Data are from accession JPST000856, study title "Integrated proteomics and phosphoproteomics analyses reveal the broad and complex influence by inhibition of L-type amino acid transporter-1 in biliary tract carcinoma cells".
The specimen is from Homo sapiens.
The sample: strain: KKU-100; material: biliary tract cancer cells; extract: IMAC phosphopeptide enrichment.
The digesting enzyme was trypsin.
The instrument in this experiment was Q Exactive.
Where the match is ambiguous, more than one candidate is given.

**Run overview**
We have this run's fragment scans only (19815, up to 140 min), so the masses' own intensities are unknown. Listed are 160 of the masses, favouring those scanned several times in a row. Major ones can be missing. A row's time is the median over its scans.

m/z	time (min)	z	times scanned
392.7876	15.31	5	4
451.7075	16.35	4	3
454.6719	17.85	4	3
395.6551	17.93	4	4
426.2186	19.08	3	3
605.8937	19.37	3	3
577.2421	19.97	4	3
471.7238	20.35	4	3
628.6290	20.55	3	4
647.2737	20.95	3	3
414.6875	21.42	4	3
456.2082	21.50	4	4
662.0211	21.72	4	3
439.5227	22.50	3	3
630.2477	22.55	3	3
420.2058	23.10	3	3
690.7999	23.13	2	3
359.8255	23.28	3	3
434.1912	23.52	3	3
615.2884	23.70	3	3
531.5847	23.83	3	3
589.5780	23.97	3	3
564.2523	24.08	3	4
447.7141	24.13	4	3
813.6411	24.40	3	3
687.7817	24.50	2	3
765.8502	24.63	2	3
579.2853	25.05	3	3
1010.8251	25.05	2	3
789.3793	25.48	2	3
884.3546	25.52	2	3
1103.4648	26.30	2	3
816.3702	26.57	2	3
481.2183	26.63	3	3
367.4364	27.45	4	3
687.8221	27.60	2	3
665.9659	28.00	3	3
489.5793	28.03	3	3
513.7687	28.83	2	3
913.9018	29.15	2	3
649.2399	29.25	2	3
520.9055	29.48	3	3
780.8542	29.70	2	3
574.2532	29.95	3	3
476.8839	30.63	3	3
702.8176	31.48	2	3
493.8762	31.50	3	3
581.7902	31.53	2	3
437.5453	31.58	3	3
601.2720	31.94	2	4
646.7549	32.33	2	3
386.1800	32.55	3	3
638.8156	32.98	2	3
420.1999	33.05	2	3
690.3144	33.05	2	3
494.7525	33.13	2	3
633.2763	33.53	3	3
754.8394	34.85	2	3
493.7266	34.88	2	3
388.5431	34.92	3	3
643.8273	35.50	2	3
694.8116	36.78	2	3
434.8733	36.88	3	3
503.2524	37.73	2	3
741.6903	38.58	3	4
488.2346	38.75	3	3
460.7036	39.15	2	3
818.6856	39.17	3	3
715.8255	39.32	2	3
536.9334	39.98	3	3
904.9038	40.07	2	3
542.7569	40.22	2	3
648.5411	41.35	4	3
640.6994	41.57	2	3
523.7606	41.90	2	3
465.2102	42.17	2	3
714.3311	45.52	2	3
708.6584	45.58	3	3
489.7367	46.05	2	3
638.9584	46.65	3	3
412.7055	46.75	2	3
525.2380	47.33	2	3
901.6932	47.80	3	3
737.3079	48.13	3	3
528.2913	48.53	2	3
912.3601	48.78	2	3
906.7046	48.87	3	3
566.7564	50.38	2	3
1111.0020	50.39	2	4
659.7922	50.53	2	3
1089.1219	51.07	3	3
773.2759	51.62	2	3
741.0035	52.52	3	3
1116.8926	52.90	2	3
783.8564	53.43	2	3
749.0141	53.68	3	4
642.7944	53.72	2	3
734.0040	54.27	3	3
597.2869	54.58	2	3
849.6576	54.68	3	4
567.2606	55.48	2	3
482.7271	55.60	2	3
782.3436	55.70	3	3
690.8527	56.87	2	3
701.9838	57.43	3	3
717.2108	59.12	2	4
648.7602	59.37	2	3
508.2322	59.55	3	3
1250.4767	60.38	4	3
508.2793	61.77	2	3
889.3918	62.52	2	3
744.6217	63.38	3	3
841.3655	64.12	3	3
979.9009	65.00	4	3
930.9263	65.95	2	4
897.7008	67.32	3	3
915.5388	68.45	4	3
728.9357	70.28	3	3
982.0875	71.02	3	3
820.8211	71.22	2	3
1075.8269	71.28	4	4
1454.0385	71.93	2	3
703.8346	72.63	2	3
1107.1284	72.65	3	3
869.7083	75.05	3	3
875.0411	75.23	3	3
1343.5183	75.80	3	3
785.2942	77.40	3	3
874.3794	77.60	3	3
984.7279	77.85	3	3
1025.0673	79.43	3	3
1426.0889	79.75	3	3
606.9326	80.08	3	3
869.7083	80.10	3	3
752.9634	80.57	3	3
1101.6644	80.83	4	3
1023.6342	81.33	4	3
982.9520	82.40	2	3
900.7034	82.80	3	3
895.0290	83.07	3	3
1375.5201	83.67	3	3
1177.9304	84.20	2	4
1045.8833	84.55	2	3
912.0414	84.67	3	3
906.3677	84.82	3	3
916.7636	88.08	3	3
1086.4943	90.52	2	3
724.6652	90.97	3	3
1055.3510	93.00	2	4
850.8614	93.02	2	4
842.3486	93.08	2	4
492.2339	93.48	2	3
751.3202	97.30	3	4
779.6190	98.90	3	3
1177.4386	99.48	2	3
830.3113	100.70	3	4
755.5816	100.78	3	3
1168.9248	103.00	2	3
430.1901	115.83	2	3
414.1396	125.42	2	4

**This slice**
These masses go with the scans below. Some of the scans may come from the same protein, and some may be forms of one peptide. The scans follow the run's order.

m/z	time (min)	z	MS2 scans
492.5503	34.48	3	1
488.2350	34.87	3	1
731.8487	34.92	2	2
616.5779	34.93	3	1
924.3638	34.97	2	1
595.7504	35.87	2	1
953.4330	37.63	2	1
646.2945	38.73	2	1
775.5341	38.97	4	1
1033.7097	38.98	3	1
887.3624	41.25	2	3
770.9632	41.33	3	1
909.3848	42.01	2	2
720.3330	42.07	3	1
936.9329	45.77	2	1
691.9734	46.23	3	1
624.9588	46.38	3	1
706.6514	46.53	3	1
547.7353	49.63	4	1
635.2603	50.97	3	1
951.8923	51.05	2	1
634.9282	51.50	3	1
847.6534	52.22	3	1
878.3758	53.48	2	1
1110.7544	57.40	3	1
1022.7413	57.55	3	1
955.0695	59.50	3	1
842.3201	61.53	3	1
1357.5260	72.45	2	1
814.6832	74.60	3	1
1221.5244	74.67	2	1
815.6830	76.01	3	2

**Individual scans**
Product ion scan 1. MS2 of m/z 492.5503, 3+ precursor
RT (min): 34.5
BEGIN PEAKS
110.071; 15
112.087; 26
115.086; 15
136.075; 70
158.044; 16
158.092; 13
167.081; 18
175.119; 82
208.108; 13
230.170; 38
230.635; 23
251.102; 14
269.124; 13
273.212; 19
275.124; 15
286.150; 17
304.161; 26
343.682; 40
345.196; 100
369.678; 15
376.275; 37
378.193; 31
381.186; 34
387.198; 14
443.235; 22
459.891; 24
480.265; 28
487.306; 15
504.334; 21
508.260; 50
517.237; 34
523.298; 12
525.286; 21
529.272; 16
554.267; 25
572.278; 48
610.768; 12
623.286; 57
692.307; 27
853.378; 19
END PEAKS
Peptide call: [TMT6plex]-DYDS[Phospho]PERER, firm
Marked peaks: 112.09 [R-17 immonium]; 136.08 [Y immonium]; 158.09 [y1-17]; 175.12 [y1]; 230.17 [cleaved tag]; 230.64 [y3^2+]; 286.15 [y2-18]; 304.16 [y2]; 343.68 [y5^2+]; 345.20 [b1]; 378.19 [y6-98^2+]; 443.24 [y3-17]; 459.89 [precursor-98^3+]; 480.27 [a2]; 508.26 [b2]; 517.24 [y8-98^2+]; 572.28 [y4-17]; 623.29 [b3]; 692.31 [b4-98]

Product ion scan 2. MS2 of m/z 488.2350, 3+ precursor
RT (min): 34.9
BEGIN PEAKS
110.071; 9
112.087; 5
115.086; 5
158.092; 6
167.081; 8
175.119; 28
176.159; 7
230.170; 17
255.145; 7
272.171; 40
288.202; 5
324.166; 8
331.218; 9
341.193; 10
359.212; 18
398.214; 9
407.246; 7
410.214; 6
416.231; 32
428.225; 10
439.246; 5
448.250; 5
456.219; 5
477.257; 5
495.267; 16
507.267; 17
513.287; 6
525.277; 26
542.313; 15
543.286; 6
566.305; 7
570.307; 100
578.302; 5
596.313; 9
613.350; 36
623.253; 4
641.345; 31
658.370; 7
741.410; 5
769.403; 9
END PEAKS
Peptide call: [TMT6plex]-EGPGAQAPSS[Phospho]PR, good
Marked peaks: 112.09 [R-17 immonium]; 158.09 [y1-17]; 175.12 [y1]; 230.17 [cleaved tag]; 255.15 [y2-17]; 272.17 [y2]; 331.22 [a1]; 341.19 [y3-98]; 359.21 [b1]; 416.23 [b2]; 428.23 [y4-98]; 513.29 [b3]; 525.28 [y5-98]; 542.31 [a4]; 570.31 [b4]; 596.31 [y6-98]; 613.35 [a5]; 623.25 [y5]; 641.35 [b5]; 741.41 [a6]; 769.40 [b6]

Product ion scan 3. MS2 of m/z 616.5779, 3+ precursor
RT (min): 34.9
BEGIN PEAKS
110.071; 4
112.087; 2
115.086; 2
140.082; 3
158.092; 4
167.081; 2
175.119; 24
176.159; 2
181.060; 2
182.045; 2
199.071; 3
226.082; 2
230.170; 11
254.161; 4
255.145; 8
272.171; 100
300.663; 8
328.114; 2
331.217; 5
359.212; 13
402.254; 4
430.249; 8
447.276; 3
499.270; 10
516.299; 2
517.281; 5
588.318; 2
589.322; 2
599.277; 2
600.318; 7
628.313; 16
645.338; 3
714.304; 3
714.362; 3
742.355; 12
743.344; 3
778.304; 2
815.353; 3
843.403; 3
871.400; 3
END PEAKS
Peptide call: [TMT6plex]-EASENET[Phospho]DM[Oxidation]EDPR, fair; else [TMT6plex]-EAS[Phospho]ENETDM[Oxidation]EDPR, speculative
Marked peaks, assuming the first: 112.09 [R-17 immonium]; 158.09 [y1-17]; 175.12 [y1]; 230.17 [cleaved tag]; 254.16 [y2-18]; 255.15 [y2-17]; 272.17 [y2]; 331.22 [a1]; 359.21 [b1]; 402.25 [a2]; 430.25 [b2]; 499.27 [b3-18]; 517.28 [b3]; 599.28 [y5-64]; 628.31 [b4-18]; 714.30 [y6-64]; 742.36 [b5-18]; 743.34 [b5-17]; 778.30 [y6]; 871.40 [b6-18]

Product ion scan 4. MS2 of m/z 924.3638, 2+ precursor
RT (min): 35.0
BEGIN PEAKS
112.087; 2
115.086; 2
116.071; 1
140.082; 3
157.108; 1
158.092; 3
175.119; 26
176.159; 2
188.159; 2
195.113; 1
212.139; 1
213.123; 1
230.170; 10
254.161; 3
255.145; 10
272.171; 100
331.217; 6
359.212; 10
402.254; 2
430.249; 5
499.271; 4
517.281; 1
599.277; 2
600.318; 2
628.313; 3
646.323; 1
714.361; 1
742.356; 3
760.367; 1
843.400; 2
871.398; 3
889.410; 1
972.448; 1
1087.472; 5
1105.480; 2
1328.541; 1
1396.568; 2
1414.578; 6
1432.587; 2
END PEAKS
Peptide call: [TMT6plex]-EASENET[Phospho]DM[Oxidation]EDPR, firm
Marked peaks: 112.09 [R-17 immonium]; 157.11 [y1-18]; 158.09 [y1-17]; 175.12 [y1]; 230.17 [cleaved tag]; 254.16 [y2-18]; 255.15 [y2-17]; 272.17 [y2]; 331.22 [a1]; 359.21 [b1]; 402.25 [a2]; 430.25 [b2]; 499.27 [b3-18]; 517.28 [b3]; 599.28 [y5-64]; 628.31 [b4-18]; 646.32 [b4]; 742.36 [b5-18]; 760.37 [b5]; 871.40 [b6-18]; 889.41 [b6]; 972.45 [b7-98]; 1087.47 [b8-98]

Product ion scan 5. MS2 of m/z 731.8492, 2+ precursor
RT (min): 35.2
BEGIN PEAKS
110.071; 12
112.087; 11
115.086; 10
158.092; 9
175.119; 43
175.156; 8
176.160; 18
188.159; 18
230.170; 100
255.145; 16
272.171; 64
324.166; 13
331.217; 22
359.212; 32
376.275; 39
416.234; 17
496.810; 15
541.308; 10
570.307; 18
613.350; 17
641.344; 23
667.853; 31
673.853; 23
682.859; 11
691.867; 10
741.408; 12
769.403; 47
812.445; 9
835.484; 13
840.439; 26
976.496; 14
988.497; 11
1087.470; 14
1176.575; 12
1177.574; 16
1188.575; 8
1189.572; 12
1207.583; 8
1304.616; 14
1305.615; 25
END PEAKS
The same neutral mass as scan 2, in a different charge state and at about the same time. Shared peaks include that scan's b1, b2, b4, b5, b6, y1 and y2.
Peptide call: [TMT6plex]-EGPGAQAPSS[Phospho]PR, good; else [TMT6plex]-EGPGAQAPS[Phospho]SPR, speculative
Marked peaks, assuming the first: 112.09 [R-17 immonium]; 158.09 [y1-17]; 175.12 [y1]; 230.17 [cleaved tag]; 255.15 [y2-17]; 272.17 [y2]; 331.22 [a1]; 359.21 [b1]; 416.23 [b2]; 570.31 [b4]; 613.35 [a5]; 641.34 [b5]; 682.86 [precursor-98^2+]; 741.41 [a6]; 769.40 [b6]; 812.45 [a7]; 840.44 [b7]

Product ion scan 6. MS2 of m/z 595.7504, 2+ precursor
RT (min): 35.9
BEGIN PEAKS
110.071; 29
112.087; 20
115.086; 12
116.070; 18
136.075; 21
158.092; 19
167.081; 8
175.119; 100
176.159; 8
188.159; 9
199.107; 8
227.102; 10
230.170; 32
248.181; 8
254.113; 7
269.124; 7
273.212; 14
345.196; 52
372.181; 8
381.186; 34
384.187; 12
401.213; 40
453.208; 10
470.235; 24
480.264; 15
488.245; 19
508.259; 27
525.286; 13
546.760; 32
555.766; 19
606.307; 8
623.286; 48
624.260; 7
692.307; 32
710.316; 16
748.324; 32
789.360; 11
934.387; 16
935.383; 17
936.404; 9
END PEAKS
Compared with scan 1, this peptide measures about 285.14 Da lighter. The peaks in common include scan 1's b1, b2, b3 and y1.
Peptide call: [TMT6plex]-DYDS[Phospho]PER, firm
Marked peaks: 112.09 [R-17 immonium]; 136.08 [Y immonium]; 158.09 [y1-17]; 175.12 [y1]; 199.11 [int PE-28]; 227.10 [int PE]; 230.17 [cleaved tag]; 345.20 [b1]; 384.19 [y3-17]; 401.21 [y3]; 470.24 [y4-98]; 480.26 [a2]; 508.26 [b2]; 546.76 [precursor-98^2+]; 623.29 [b3]; 692.31 [b4-98]; 748.32 [y6-98]; 789.36 [b5-98]

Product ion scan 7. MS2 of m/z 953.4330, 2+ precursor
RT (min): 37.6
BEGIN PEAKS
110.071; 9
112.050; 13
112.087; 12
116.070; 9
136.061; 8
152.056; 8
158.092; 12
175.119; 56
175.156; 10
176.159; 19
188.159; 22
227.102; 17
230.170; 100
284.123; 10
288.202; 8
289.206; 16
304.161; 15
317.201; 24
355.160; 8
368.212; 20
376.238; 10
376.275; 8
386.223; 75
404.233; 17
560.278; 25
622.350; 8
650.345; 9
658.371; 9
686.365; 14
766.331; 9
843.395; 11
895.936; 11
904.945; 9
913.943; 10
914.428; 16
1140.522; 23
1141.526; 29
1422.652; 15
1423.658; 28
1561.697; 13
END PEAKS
Peptide call: [TMT6plex]-SS[Phospho]PGQPEAGPEGAQER, firm
Marked peaks: 112.09 [R-17 immonium]; 158.09 [y1-17]; 175.12 [y1]; 230.17 [cleaved tag]; 284.12 [int GPE]; 289.21 [a1]; 304.16 [y2]; 317.20 [b1]; 355.16 [int QPE]; 386.22 [b2-98]; 560.28 [y5]; 766.33 [b5]; 843.40 [y8]; 914.43 [y9]; 1140.52 [y11]; 1141.53 [y11 isotope]; 1422.65 [y14]

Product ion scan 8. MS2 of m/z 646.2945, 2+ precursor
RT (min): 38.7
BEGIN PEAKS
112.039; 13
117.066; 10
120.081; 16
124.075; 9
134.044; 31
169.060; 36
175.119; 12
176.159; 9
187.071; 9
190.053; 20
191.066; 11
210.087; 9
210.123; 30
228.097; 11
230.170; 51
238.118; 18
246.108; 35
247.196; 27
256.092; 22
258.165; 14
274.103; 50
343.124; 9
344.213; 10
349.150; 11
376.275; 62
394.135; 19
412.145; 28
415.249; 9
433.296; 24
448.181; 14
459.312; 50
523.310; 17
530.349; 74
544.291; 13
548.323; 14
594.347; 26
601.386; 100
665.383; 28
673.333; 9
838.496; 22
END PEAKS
Peptide call: [Acetyl]-SGSSS[Phospho]VAAM[Oxidation]K[TMT6plex], fair; else [Acetyl]-SGSS[Phospho]SVAAM[Oxidation]K[TMT6plex], speculative
Marked peaks, assuming the first: 169.06 [b2-18]; 187.07 [b2]; 230.17 [cleaved tag]; 246.11 [a3]; 256.09 [b3-18]; 274.10 [b3]; 343.12 [b4-18]; 376.28 [y1]; 459.31 [y2-64]; 523.31 [y2]; 530.35 [y3-64]; 594.35 [y3]; 601.39 [y4-64]; 665.38 [y4]

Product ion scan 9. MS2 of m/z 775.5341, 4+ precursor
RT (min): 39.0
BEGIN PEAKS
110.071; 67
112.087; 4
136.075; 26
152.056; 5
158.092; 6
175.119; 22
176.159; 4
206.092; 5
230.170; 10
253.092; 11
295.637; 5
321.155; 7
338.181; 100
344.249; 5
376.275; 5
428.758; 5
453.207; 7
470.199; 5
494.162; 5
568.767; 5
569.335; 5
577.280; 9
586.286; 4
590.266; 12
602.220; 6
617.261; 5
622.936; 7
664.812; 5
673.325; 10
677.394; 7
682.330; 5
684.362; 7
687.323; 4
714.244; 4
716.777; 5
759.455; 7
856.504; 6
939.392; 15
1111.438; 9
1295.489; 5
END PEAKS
Peptide call: [TMT6plex]-RNS[Phospho]DRSEDGY[Phospho]HS[Phospho]DGDYGEHDYR, tentative; else [TMT6plex]-RNS[Phospho]DRS[Phospho]EDGYHS[Phospho]DGDYGEHDYR, speculative; else [TMT6plex]-RNSDRS[Phospho]EDGY[Phospho]HS[Phospho]DGDYGEHDYR, speculative
Marked peaks, assuming the first: 110.07 [H immonium]; 112.09 [R-17 immonium]; 136.08 [Y immonium]; 158.09 [y1-17]; 175.12 [y1]; 230.17 [cleaved tag]; 253.09 [int HD]; 295.64 [y4^2+]; 321.16 [y2-17]; 338.18 [y2]; 453.21 [y3]; 470.20 [y7^2+]; 569.34 [b3-98]; 586.29 [b8-98^2+]; 590.27 [y4]; 684.36 [b4-98]; 716.78 [y12-98^2+]; 939.39 [y7]; 1111.44 [y9]; 1295.49 [y11-98]

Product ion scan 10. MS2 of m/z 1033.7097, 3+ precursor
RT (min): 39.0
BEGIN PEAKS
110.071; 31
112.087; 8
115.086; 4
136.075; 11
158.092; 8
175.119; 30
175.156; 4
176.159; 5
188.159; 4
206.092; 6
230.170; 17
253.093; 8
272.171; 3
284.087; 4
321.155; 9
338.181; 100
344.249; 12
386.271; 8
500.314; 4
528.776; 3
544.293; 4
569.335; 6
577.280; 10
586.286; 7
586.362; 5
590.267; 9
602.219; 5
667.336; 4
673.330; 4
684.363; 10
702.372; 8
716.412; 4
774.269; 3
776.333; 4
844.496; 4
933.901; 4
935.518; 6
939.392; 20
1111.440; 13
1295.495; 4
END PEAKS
Peptide call: [TMT6plex]-RNS[Phospho]DRSEDGY[Phospho]HS[Phospho]DGDYGEHDYR, tentative; else [TMT6plex]-RNSDRS[Phospho]EDGY[Phospho]HS[Phospho]DGDYGEHDYR, tentative
Marked peaks, assuming the first: 110.07 [H immonium]; 112.09 [R-17 immonium]; 136.08 [Y immonium]; 158.09 [y1-17]; 175.12 [y1]; 230.17 [cleaved tag]; 253.09 [int HD]; 321.16 [y2-17]; 338.18 [y2]; 386.27 [b1]; 500.31 [b2]; 528.78 [b7-98^2+]; 569.34 [b3-98]; 586.29 [b8-98^2+]; 590.27 [y4]; 684.36 [b4-98]; 776.33 [y6]; 939.39 [y7]; 1111.44 [y9]; 1295.50 [y11-98]

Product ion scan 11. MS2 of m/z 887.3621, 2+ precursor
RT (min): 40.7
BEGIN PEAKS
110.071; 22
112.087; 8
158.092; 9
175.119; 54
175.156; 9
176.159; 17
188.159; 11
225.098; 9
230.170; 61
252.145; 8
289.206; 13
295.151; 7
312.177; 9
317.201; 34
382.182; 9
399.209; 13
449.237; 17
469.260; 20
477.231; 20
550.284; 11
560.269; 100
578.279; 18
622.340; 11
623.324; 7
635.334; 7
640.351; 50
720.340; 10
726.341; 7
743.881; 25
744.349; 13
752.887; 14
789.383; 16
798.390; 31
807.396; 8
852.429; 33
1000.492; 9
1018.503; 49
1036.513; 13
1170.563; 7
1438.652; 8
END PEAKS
Peptide call: [TMT6plex]-SC[Carbamidomethyl]T[Phospho]PS[Phospho]PDQISHR, firm
Marked peaks: 110.07 [H immonium]; 112.09 [R-17 immonium]; 158.09 [y1-17]; 175.12 [y1]; 225.10 [int SH]; 230.17 [cleaved tag]; 289.21 [a1]; 295.15 [y2-17]; 312.18 [y2]; 317.20 [b1]; 382.18 [y3-17]; 399.21 [y3]; 449.24 [a2]; 477.23 [b2]; 560.27 [b3-98]; 622.34 [y5-18]; 623.32 [y5-17]; 640.35 [y5]; 852.43 [y7]; 1018.50 [y9-98]

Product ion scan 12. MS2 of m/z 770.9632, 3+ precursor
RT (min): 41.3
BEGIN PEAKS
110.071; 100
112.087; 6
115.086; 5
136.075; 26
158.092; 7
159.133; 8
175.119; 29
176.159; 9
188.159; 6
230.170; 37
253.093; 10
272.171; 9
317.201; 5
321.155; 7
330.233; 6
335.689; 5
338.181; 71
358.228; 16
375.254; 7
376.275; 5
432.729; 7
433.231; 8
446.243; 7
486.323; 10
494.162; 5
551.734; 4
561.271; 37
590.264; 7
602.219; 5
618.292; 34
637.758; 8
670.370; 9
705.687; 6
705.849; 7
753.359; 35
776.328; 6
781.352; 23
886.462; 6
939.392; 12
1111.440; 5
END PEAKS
Peptide call: [TMT6plex]-SEDGYHS[Phospho]DGDYGEHDYR, firm
Marked peaks: 110.07 [H immonium]; 112.09 [R-17 immonium]; 136.08 [Y immonium]; 158.09 [y1-17]; 175.12 [y1]; 230.17 [cleaved tag]; 253.09 [int HD]; 317.20 [b1]; 321.16 [y2-17]; 338.18 [y2]; 446.24 [b2]; 551.73 [b8-98^2+]; 561.27 [b3]; 590.26 [y4]; 618.29 [b4]; 637.76 [b10-98^2+]; 753.36 [a5]; 776.33 [y6]; 781.35 [b5]; 939.39 [y7]; 1111.44 [y9]

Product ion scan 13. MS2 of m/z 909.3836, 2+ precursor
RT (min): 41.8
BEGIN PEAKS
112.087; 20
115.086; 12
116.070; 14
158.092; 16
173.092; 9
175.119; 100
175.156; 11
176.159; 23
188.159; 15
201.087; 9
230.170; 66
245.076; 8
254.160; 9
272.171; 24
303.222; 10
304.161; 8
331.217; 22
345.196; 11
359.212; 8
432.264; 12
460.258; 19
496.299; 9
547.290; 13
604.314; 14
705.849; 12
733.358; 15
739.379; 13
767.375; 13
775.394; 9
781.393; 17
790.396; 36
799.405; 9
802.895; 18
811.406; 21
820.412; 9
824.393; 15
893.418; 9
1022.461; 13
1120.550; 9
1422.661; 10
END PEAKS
Peptide call: [TMT6plex]-TESGYGS[Phospho]ESS[Phospho]LRR, speculative; else [TMT6plex]-TESGYGSES[Phospho]S[Phospho]LRR, speculative; else [TMT6plex]-TESGYGS[Phospho]ES[Phospho]SLRR, speculative
Marked peaks, assuming the first: 112.09 [R-17 immonium]; 158.09 [y1-17]; 175.12 [y1]; 230.17 [cleaved tag]; 303.22 [a1]; 331.22 [b1]; 432.26 [a2]; 460.26 [b2]; 547.29 [b3]; 604.31 [b4]; 739.38 [a5]; 767.38 [b5]; 824.39 [b6]; 893.42 [b7-98]; 1022.46 [b8-98]

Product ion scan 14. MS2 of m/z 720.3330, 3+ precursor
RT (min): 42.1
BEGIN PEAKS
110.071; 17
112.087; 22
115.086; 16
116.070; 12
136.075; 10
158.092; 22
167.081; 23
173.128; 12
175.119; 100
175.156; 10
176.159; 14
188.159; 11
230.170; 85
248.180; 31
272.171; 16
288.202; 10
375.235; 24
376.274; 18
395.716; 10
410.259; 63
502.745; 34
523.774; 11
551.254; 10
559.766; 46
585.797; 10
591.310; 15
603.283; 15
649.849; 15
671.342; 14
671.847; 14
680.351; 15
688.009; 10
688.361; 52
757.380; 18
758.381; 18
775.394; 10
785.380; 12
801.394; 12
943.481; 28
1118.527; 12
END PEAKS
Peptide call: [TMT6plex]-ERESSANN[Deamidated]S[Phospho]VSPSESLR, tentative; else [TMT6plex]-ERESSAN[Deamidated]NS[Phospho]VSPSESLR, speculative
Marked peaks, assuming the first: 112.09 [R-17 immonium]; 158.09 [y1-17]; 175.12 [y1]; 230.17 [cleaved tag]; 288.20 [y2]; 375.24 [y3]; 551.25 [b8-17^2+]; 559.77 [b8^2+]; 591.31 [y5]; 671.34 [y6-17]; 688.36 [y6]; 757.38 [y7-18]; 775.39 [y7]; 801.39 [b5-17]; 943.48 [y9-98]; 1118.53 [b8]

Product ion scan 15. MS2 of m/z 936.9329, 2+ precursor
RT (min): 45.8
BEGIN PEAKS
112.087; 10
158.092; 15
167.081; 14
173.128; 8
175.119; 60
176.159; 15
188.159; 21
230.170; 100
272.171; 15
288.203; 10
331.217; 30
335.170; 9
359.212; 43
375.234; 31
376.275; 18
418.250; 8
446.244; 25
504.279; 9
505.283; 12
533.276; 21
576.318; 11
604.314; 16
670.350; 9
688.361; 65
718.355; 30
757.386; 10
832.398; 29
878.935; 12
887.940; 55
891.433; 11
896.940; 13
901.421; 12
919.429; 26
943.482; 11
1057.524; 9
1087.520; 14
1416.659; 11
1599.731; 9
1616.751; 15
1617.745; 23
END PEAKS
Peptide call: [TMT6plex]-ESSANNSVS[Phospho]PSESLR, firm
Marked peaks: 112.09 [R-17 immonium]; 158.09 [y1-17]; 175.12 [y1]; 230.17 [cleaved tag]; 288.20 [y2]; 331.22 [a1]; 359.21 [b1]; 375.23 [y3]; 418.25 [a2]; 446.24 [b2]; 504.28 [y4]; 505.28 [a3]; 533.28 [b3]; 576.32 [a4]; 604.31 [b4]; 670.35 [y6-18]; 688.36 [y6]; 718.36 [b5]; 757.39 [y7-98]; 832.40 [b6]; 887.94 [precursor-98^2+]; 891.43 [a7]; 901.42 [b7-18]; 919.43 [b7]; 943.48 [y9-98]; 1057.52 [y10-98]; 1087.52 [b9-98]; 1416.66 [y14-98]

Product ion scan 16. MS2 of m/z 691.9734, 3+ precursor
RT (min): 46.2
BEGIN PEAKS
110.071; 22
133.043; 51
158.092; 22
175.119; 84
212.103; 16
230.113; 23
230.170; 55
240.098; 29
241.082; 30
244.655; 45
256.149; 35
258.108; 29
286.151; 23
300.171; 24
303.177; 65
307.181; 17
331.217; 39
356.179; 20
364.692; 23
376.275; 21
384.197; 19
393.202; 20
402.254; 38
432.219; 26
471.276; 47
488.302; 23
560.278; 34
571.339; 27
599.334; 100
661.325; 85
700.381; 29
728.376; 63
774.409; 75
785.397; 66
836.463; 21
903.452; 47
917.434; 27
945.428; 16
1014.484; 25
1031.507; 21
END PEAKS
Peptide call: [TMT6plex]-TAS[Phospho]QEGC[Carbamidomethyl]QELTQEQR, firm
Marked peaks: 133.04 [C(cam) immonium]; 158.09 [y1-17]; 175.12 [y1]; 212.10 [int TQ-18]; 230.11 [int TQ]; 230.17 [cleaved tag]; 240.10 [int QE-18]; 258.11 [int QE]; 286.15 [y2-17]; 303.18 [y2]; 331.22 [b1]; 402.25 [b2]; 432.22 [y3]; 471.28 [b3-98]; 560.28 [y4]; 599.33 [b4-98]; 661.33 [y5]; 728.38 [b5-98]; 774.41 [y6]; 785.40 [b6-98]; 903.45 [y7]; 945.43 [b7-98]; 1014.48 [y8-17]; 1031.51 [y8]

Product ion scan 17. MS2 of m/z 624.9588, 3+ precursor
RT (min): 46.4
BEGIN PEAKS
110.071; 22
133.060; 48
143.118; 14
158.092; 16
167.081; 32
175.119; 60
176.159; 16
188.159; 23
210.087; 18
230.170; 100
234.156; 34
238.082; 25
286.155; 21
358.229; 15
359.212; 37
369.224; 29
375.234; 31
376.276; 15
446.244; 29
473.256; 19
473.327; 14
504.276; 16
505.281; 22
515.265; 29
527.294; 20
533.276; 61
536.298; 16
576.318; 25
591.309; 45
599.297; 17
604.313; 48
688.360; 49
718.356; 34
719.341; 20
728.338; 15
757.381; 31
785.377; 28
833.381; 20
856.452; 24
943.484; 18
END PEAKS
The same neutral mass as scan 15, at another charge. Recurring here: that scan's b2, b3, b4, b5, y1, y3, y4 and y6.
Peptide call: [TMT6plex]-ESSANNSVS[Phospho]PSESLR, firm
Marked peaks: 158.09 [y1-17]; 175.12 [y1]; 230.17 [cleaved tag]; 359.21 [b1]; 375.23 [y3]; 446.24 [b2]; 504.28 [y4]; 505.28 [a3]; 515.27 [b3-18]; 533.28 [b3]; 576.32 [a4]; 591.31 [y5]; 604.31 [b4]; 688.36 [y6]; 718.36 [b5]; 757.38 [y7-98]; 856.45 [y8-98]; 943.48 [y9-98]

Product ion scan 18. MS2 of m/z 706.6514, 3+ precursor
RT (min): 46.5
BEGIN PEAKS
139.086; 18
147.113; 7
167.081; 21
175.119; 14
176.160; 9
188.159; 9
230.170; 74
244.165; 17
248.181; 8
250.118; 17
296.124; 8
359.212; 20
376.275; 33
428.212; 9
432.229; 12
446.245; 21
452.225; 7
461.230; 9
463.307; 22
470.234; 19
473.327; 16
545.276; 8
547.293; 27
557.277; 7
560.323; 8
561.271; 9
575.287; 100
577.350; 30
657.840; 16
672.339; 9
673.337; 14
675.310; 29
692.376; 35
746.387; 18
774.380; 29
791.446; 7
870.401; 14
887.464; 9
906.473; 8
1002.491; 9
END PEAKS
Peptide call: [TMT6plex]-ESEPES[Phospho]PM[Oxidation]DVDNSK[TMT6plex], firm
Marked peaks: 230.17 [cleaved tag]; 359.21 [b1]; 376.28 [y1]; 446.25 [b2]; 463.31 [y2]; 547.29 [a3]; 557.28 [b3-18]; 560.32 [y3-17]; 575.29 [b3]; 577.35 [y3]; 672.34 [b4]; 692.38 [y4]; 791.45 [y5]; 870.40 [b6-98]; 906.47 [y6]

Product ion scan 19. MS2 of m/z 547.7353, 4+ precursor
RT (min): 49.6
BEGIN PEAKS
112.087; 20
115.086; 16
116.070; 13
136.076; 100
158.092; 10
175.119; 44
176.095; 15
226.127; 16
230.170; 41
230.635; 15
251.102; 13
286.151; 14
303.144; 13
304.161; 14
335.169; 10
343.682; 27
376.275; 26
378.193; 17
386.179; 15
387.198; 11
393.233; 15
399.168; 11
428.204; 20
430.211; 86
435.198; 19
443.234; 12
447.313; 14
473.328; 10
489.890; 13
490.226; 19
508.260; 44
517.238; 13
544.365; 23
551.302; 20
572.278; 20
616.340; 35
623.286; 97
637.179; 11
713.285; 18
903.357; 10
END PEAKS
Compared with scan 1, this peptide measures about 712.28 Da heavier. Recurring here: that scan's y1, y2, y3^2+ and y5^2+.
Peptide call: [TMT6plex]-YDDYRDYDS[Phospho]PERER, firm
Marked peaks: 112.09 [R-17 immonium]; 136.08 [Y immonium]; 158.09 [y1-17]; 175.12 [y1]; 230.17 [cleaved tag]; 230.64 [y3^2+]; 286.15 [y2-18]; 304.16 [y2]; 335.17 [y5-17^2+]; 343.68 [y5^2+]; 378.19 [y6-98^2+]; 393.23 [b1]; 435.20 [int DYR]; 443.23 [y3-17]; 508.26 [b2]; 517.24 [y8-98^2+]; 572.28 [y4-17]; 623.29 [b3]

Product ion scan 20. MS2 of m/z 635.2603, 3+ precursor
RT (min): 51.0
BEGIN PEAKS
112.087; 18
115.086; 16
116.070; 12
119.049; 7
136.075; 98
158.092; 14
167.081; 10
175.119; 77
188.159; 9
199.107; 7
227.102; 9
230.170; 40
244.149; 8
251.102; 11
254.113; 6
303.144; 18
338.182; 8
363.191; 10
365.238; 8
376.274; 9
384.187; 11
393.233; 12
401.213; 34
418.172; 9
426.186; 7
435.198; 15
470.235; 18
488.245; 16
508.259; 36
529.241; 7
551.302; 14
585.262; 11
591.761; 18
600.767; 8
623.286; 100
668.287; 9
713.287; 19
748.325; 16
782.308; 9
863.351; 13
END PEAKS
Peptide call: [TMT6plex]-YDDYRDYDS[Phospho]PER as its M+1 isotope, good
Marked peaks: 112.09 [R-17 immonium]; 136.08 [Y immonium]; 158.09 [y1-17]; 175.12 [y1]; 199.11 [int PE-28]; 227.10 [int PE]; 230.17 [cleaved tag]; 365.24 [a1]; 384.19 [y3-17]; 393.23 [b1]; 401.21 [y3]; 435.20 [int DYR]; 470.24 [y4-98]; 508.26 [b2]; 529.24 [b6^2+]; 585.26 [y5-98]; 591.76 [y9-98^2+]; 623.29 [b3]; 668.29 [b8^2+]; 748.33 [y6-98]; 863.35 [y7-98]

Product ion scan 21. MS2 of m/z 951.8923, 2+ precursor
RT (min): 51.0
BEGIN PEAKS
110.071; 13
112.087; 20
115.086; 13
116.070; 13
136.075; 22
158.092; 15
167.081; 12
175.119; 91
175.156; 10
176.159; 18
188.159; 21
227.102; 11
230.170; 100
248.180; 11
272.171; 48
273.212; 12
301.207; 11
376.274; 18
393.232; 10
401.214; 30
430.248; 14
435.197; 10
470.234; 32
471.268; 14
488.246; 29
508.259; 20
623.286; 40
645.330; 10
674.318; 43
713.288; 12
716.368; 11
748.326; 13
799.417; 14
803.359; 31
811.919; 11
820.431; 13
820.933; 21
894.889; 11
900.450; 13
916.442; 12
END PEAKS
Relative to scan 19, this peptide measures about 285.14 Da lighter. Shared peaks include that scan's b1, b2, b3 and y1.
Peptide call: [TMT6plex]-YDDYRDYDS[Phospho]PER, good; else [TMT6plex]-YDDYRDY[Phospho]DSPER, speculative
Marked peaks, assuming the first: 112.09 [R-17 immonium]; 136.08 [Y immonium]; 158.09 [y1-17]; 175.12 [y1]; 230.17 [cleaved tag]; 393.23 [b1]; 401.21 [y3]; 435.20 [int DYR]; 470.23 [y4-98]; 508.26 [b2]; 623.29 [b3]; 748.33 [y6-98]

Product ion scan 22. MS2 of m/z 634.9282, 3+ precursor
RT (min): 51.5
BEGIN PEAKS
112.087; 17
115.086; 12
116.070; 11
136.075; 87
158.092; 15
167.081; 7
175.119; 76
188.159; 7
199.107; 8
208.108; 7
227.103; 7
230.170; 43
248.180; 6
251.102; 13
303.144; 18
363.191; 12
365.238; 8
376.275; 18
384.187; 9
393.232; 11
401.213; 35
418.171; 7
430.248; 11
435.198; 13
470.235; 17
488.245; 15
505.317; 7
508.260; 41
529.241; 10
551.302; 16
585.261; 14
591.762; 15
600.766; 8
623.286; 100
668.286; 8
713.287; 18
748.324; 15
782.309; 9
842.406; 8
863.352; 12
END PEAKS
Same neutral mass as scan 21, at another charge and at about the same time. Shared peaks include scan 21's b1, b2, b3, y1 and y3.
Peptide call: [TMT6plex]-YDDYRDYDS[Phospho]PER, firm
Marked peaks: 112.09 [R-17 immonium]; 136.08 [Y immonium]; 158.09 [y1-17]; 175.12 [y1]; 199.11 [int PE-28]; 227.10 [int PE]; 230.17 [cleaved tag]; 365.24 [a1]; 384.19 [y3-17]; 393.23 [b1]; 401.21 [y3]; 435.20 [int DYR]; 470.24 [y4-98]; 508.26 [b2]; 529.24 [b6^2+]; 585.26 [y5-98]; 591.76 [y9-98^2+]; 623.29 [b3]; 668.29 [b8^2+]; 748.32 [y6-98]; 863.35 [y7-98]

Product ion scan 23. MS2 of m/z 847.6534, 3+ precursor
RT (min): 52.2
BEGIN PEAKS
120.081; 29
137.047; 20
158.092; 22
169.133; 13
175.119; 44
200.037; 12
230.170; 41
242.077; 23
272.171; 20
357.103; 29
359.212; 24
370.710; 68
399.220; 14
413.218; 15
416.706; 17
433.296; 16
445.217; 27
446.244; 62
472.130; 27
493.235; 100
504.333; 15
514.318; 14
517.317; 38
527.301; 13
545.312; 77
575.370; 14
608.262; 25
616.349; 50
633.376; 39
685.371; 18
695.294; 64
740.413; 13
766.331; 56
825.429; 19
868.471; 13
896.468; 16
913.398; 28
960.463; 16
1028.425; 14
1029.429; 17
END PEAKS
Peptide call: [TMT6plex]-ESVAS[Phospho]M[Oxidation]GADS[Phospho]GDDFASDGSSSR as its M+1 isotope, firm
Marked peaks: 120.08 [F immonium]; 158.09 [y1-17]; 175.12 [y1]; 230.17 [cleaved tag]; 359.21 [b1]; 446.24 [b2]; 493.24 [y5]; 517.32 [a3]; 527.30 [b3-18]; 545.31 [b3]; 608.26 [y6]; 616.35 [b4]; 685.37 [b5-98]; 695.29 [y7]; 766.33 [y8]; 913.40 [y9]; 960.46 [b8-98]; 1028.43 [y10]; 1029.43 [y10 isotope]

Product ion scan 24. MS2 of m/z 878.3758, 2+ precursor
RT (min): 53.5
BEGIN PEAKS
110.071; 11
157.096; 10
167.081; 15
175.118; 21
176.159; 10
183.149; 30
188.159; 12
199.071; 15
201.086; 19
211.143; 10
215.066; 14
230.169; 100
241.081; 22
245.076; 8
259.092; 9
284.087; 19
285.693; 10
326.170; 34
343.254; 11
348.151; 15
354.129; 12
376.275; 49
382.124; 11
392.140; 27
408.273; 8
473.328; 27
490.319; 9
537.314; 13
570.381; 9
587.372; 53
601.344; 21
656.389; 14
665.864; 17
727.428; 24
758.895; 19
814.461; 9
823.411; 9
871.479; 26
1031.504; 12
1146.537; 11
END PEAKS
Peptide call: none found

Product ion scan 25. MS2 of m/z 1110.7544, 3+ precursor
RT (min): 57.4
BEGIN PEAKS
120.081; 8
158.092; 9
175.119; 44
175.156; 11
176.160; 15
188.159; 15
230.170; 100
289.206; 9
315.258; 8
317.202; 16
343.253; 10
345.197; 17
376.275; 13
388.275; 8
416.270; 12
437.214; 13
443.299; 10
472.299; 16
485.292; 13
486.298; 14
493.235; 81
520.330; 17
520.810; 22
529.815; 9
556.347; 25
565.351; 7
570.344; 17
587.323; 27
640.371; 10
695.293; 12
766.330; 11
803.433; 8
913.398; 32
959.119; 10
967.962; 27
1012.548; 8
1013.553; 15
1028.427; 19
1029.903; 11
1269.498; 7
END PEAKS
Peptide call: [TMT6plex]-SVS[Phospho]K[TMT6plex]ES[Phospho]VAS[Phospho]M[Oxidation]GADS[Phospho]GDDFASDGSSSR, good
Marked peaks: 120.08 [F immonium]; 158.09 [y1-17]; 175.12 [y1]; 230.17 [cleaved tag]; 289.21 [a1]; 317.20 [b1]; 388.28 [a2]; 416.27 [b2]; 485.29 [b3-98]; 486.30 [b5-98^2+]; 493.24 [y5]; 695.29 [y7]; 766.33 [y8]; 913.40 [y9]; 1028.43 [y10]; 1269.50 [y13-98]

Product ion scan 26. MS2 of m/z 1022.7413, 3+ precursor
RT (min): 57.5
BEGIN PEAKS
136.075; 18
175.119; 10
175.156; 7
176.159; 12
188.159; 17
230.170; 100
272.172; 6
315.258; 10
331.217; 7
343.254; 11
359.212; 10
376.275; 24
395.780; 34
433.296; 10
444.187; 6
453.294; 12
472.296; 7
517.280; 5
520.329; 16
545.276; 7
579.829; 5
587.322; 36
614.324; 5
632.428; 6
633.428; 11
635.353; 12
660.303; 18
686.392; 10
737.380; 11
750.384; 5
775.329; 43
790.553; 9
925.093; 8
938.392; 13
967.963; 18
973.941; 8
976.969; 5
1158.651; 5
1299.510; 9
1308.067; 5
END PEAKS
Peptide call: [TMT6plex]-EGEDDYYT[Phospho]DGEES[Phospho]S[Phospho]DDGK[TMT6plex]K[TMT6plex], tentative; else [TMT6plex]-EGEDDYY[Phospho]TDGEES[Phospho]S[Phospho]DDGK[TMT6plex]K[TMT6plex], speculative; else [TMT6plex]-EGEDDYY[Phospho]T[Phospho]DGEES[Phospho]SDDGK[TMT6plex]K[TMT6plex], speculative; else [TMT6plex]-EGEDDYY[Phospho]T[Phospho]DGEESS[Phospho]DDGK[TMT6plex]K[TMT6plex], speculative
Marked peaks, assuming the first: 136.08 [Y immonium]; 230.17 [cleaved tag]; 331.22 [a1]; 359.21 [b1]; 376.28 [y1]; 395.78 [y3^2+]; 453.29 [y4^2+]; 517.28 [a3]; 545.28 [b3]; 660.30 [b4]; 775.33 [b5]; 790.55 [y3]; 938.39 [b6]; 1299.51 [b9-98]

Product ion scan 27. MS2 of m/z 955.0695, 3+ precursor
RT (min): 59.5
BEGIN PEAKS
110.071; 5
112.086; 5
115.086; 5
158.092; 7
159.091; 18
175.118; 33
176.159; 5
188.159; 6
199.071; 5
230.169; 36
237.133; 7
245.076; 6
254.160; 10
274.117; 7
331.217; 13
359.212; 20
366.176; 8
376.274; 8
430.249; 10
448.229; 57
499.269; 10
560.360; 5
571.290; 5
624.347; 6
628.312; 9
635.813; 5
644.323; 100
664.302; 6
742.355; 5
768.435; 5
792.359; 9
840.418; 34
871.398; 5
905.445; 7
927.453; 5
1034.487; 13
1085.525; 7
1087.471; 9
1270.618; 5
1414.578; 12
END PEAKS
Relative to scan 4, the neutral mass is about 1015.47 Da heavier. Recurring here: that scan's b1, b2 and y1.
Peptide call: [TMT6plex]-EAS[Phospho]ENETDM[Oxidation]EDPREIQTDSWR, good
Marked peaks: 112.09 [R-17 immonium]; 158.09 [y1-17]; 159.09 [W immonium]; 175.12 [y1]; 230.17 [cleaved tag]; 245.08 [int ED]; 254.16 [int PR]; 274.12 [int SW]; 331.22 [a1]; 359.21 [b1]; 430.25 [b2]; 448.23 [y3]; 499.27 [b3-98]; 624.35 [int PREIQ]; 628.31 [b4-98]; 635.81 [y10-17^2+]; 644.32 [y10^2+]; 664.30 [y5]; 742.36 [b5-98]; 792.36 [y6]; 871.40 [b6-98]; 905.45 [y7]; 1034.49 [y8]; 1087.47 [b8-98]; 1270.62 [y10-17]

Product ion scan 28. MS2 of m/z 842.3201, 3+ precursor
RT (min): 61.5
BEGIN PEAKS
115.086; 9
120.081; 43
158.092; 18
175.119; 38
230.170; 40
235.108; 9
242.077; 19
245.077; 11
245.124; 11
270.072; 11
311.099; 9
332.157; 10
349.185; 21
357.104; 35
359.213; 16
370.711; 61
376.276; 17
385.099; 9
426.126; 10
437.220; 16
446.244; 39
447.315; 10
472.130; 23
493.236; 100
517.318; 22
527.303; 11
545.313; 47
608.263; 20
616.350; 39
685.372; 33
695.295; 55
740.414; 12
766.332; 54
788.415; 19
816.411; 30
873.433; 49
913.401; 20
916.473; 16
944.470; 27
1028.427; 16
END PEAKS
Peptide call: [TMT6plex]-ESVAS[Phospho]MGADS[Phospho]GDDFASDGSSSR as its M+1 isotope, firm
Marked peaks: 120.08 [F immonium]; 158.09 [y1-17]; 175.12 [y1]; 230.17 [cleaved tag]; 245.12 [y2-17]; 332.16 [y3-17]; 349.19 [y3]; 359.21 [b1]; 446.24 [b2]; 493.24 [y5]; 517.32 [a3]; 527.30 [b3-18]; 545.31 [b3]; 608.26 [y6]; 616.35 [b4]; 685.37 [b5-98]; 695.30 [y7]; 766.33 [y8]; 816.41 [b6-98]; 873.43 [b7-98]; 913.40 [y9]; 944.47 [b8-98]; 1028.43 [y10]

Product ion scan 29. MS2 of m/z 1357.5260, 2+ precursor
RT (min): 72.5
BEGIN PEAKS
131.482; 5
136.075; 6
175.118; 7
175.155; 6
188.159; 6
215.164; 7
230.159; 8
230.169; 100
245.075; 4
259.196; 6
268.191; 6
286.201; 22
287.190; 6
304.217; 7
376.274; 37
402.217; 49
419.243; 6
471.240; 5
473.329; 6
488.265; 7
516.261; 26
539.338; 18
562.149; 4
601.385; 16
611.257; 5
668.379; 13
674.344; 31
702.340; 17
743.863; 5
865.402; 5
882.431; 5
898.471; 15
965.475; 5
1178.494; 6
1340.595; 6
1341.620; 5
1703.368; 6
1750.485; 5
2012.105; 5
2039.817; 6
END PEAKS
Peptide call: [TMT6plex]-GDNWYS[Phospho]EDEDT[Phospho]DTEEYK[TMT6plex], firm
Marked peaks: 136.08 [Y immonium]; 230.17 [cleaved tag]; 245.08 [int ED]; 259.20 [a1]; 287.19 [b1]; 376.27 [y1]; 402.22 [b2]; 488.27 [a3]; 516.26 [b3]; 539.34 [y2]; 668.38 [y3]; 674.34 [a4]; 702.34 [b4]; 865.40 [b5]; 898.47 [y5]; 1178.49 [b8-98]; 1340.60 [y9-98]

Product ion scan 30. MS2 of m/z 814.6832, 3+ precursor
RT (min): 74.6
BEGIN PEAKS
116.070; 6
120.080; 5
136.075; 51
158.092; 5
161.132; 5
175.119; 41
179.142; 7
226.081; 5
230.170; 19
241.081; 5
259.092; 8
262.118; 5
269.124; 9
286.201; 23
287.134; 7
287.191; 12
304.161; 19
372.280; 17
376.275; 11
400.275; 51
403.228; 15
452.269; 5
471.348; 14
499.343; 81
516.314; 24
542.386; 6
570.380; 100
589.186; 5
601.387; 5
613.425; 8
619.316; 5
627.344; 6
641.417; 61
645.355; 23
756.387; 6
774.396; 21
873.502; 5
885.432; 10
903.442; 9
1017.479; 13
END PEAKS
Peptide call: [TMT6plex]-GLVAAYS[Phospho]GDS[Phospho]DNEEELVER, good; else [TMT6plex]-GLVAAY[Phospho]S[Phospho]GDSDNEEELVER, speculative; else [TMT6plex]-GLVAAY[Phospho]SGDS[Phospho]DNEEELVER, speculative
Marked peaks, assuming the first: 136.08 [Y immonium]; 158.09 [y1-17]; 175.12 [y1]; 230.17 [cleaved tag]; 241.08 [int EE-18]; 259.09 [int EE]; 287.13 [y2-17]; 287.19 [b1]; 304.16 [y2]; 372.28 [a2]; 400.28 [b2]; 403.23 [y3]; 471.35 [a3]; 499.34 [b3]; 516.31 [y4]; 542.39 [a4]; 570.38 [b4]; 613.43 [a5]; 627.34 [y5-18]; 641.42 [b5]; 645.36 [y5]; 756.39 [y6-18]; 774.40 [y6]; 873.50 [b7-98]; 885.43 [y7-18]; 903.44 [y7]; 1017.48 [y8]

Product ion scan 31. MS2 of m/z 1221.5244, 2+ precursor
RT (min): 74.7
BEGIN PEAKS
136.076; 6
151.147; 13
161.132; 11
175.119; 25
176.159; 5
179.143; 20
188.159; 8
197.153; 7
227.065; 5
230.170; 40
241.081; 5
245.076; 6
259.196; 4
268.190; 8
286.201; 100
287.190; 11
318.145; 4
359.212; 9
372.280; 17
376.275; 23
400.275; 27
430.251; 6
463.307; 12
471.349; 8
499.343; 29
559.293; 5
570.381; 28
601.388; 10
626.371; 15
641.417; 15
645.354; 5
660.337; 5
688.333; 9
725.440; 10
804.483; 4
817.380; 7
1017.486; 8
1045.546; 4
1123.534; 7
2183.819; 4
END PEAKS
The same neutral mass as scan 30, in a different charge state and at about the same time. Recurring here: that scan's b1, b2, b3, b4, b5, y1, y5 and y8.
Peptide call: [TMT6plex]-GLVAAYS[Phospho]GDS[Phospho]DNEEELVER, good
Marked peaks: 136.08 [Y immonium]; 175.12 [y1]; 230.17 [cleaved tag]; 259.20 [a1]; 287.19 [b1]; 372.28 [a2]; 400.28 [b2]; 471.35 [a3]; 499.34 [b3]; 570.38 [b4]; 641.42 [b5]; 645.35 [y5]; 804.48 [b6]; 1017.49 [y8]; 1045.55 [b9-98]

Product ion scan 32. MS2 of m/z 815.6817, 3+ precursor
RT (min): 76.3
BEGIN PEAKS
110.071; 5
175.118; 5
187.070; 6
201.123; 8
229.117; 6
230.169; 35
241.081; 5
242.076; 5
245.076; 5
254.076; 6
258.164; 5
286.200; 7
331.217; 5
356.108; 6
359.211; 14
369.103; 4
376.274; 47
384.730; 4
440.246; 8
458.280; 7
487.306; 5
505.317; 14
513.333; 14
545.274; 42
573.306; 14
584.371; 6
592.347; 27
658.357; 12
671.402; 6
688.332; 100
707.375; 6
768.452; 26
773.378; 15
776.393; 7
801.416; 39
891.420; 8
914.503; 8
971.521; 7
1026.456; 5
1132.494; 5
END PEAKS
Peptide call: no peptide assigned

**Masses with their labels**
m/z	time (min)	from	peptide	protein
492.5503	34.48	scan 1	[TMT6plex]-DYDS[Phospho]PERER	RBM5
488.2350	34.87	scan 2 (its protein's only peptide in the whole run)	[TMT6plex]-EGPGAQAPSS[Phospho]PR	TXLNA (rests on one peptide)
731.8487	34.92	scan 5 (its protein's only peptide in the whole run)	[TMT6plex]-EGPGAQAPSS[Phospho]PR (site uncertain)	TXLNA (rests on one peptide)
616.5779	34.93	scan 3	[TMT6plex]-EASENET[Phospho]DM[Oxidation]EDPR (site uncertain)	SYNE2
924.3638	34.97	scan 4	[TMT6plex]-EASENET[Phospho]DM[Oxidation]EDPR	SYNE2
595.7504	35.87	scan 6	[TMT6plex]-DYDS[Phospho]PER	RBM5
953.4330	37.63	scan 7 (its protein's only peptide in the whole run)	[TMT6plex]-SS[Phospho]PGQPEAGPEGAQER	TXLNA (rests on one peptide)
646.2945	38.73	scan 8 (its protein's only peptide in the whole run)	[Acetyl]-SGSSS[Phospho]VAAM[Oxidation]K[TMT6plex] (site uncertain)	GNG5 (rests on one peptide)
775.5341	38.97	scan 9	[TMT6plex]-RNS[Phospho]DRSEDGY[Phospho]HS[Phospho]DGDYGEHDYR (site uncertain)	RBM5
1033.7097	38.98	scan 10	[TMT6plex]-RNS[Phospho]DRSEDGY[Phospho]HS[Phospho]DGDYGEHDYR (site uncertain)	RBM5
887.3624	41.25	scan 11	[TMT6plex]-SC[Carbamidomethyl]T[Phospho]PS[Phospho]PDQISHR	ZC3HAV1
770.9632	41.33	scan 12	[TMT6plex]-SEDGYHS[Phospho]DGDYGEHDYR	RBM5
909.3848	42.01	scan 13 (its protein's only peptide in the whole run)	[TMT6plex]-TESGYGS[Phospho]ESS[Phospho]LRR (site uncertain)	CERT1 (rests on one peptide)
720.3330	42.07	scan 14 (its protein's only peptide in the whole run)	[TMT6plex]-ERESSANN[Deamidated]S[Phospho]VSPSESLR (uncertain)	TLE3 (rests on one peptide)
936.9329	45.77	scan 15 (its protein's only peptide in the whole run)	[TMT6plex]-ESSANNSVS[Phospho]PSESLR	TLE3 (rests on one peptide)
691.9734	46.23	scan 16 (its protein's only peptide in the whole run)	[TMT6plex]-TAS[Phospho]QEGC[Carbamidomethyl]QELTQEQR	PEX1 (rests on one peptide)
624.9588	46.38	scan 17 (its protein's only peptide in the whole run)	[TMT6plex]-ESSANNSVS[Phospho]PSESLR	TLE3 (rests on one peptide)
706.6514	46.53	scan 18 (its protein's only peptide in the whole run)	[TMT6plex]-ESEPES[Phospho]PM[Oxidation]DVDNSK[TMT6plex]	PARG (rests on one peptide)
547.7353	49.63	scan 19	[TMT6plex]-YDDYRDYDS[Phospho]PERER	RBM5
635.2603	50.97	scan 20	[TMT6plex]-YDDYRDYDS[Phospho]PER as its M+1 isotope	RBM5
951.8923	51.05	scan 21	[TMT6plex]-YDDYRDYDS[Phospho]PER (site uncertain)	RBM5
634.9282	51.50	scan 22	[TMT6plex]-YDDYRDYDS[Phospho]PER	RBM5
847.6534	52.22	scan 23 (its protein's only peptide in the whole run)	[TMT6plex]-ESVAS[Phospho]M[Oxidation]GADS[Phospho]GDDFASDGSSSR as its M+1 isotope	GOLGA1 (rests on one peptide)
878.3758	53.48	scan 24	no label	-
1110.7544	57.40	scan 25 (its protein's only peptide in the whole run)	[TMT6plex]-SVS[Phospho]K[TMT6plex]ES[Phospho]VAS[Phospho]M[Oxidation]GADS[Phospho]GDDFASDGSSSR	GOLGA1 (rests on one peptide)
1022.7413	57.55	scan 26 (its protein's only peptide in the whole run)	[TMT6plex]-EGEDDYYT[Phospho]DGEES[Phospho]S[Phospho]DDGK[TMT6plex]K[TMT6plex] (site uncertain)	CFAP97 (rests on one peptide)
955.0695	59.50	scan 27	[TMT6plex]-EAS[Phospho]ENETDM[Oxidation]EDPREIQTDSWR	SYNE2
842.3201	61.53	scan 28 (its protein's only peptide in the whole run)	[TMT6plex]-ESVAS[Phospho]MGADS[Phospho]GDDFASDGSSSR as its M+1 isotope	GOLGA1 (rests on one peptide)
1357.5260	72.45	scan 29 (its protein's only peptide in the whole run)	[TMT6plex]-GDNWYS[Phospho]EDEDT[Phospho]DTEEYK[TMT6plex]	RIC8B (rests on one peptide)
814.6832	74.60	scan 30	[TMT6plex]-GLVAAYS[Phospho]GDS[Phospho]DNEEELVER (site uncertain)	RBM5
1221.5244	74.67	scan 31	[TMT6plex]-GLVAAYS[Phospho]GDS[Phospho]DNEEELVER	RBM5
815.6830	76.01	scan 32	no label	-

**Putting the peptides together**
- Scans 1, 6, 9, 10, 12, 19, 20, 21, 22, 30 and 31: 7 peptides of RNA-binding protein 5 (RBM5, P52756). These scans cover residues 51-64, 67-88 and 615-633 of its 815 residues.
- Scans 2, 5 and 7: 2 peptides of Alpha-taxilin (TXLNA, P40222). These scans cover residues 18-33 and 506-517 of its 546 residues.
- Scans 3, 4 and 27: 2 peptides of Nesprin-2 (SYNE2, Q8WXH0). These scans cover residues 6359-6379 of its 6885 residues.
- Scans 14, 15 and 17: 2 peptides of Transducin-like enhancer protein 3 (TLE3, Q04726). These scans cover residues 193-209 of its 772 residues.
- Scans 23, 25 and 28: 2 peptides of Golgin subfamily A member 1 (GOLGA1, Q92805). These scans cover residues 28-53 of its 767 residues.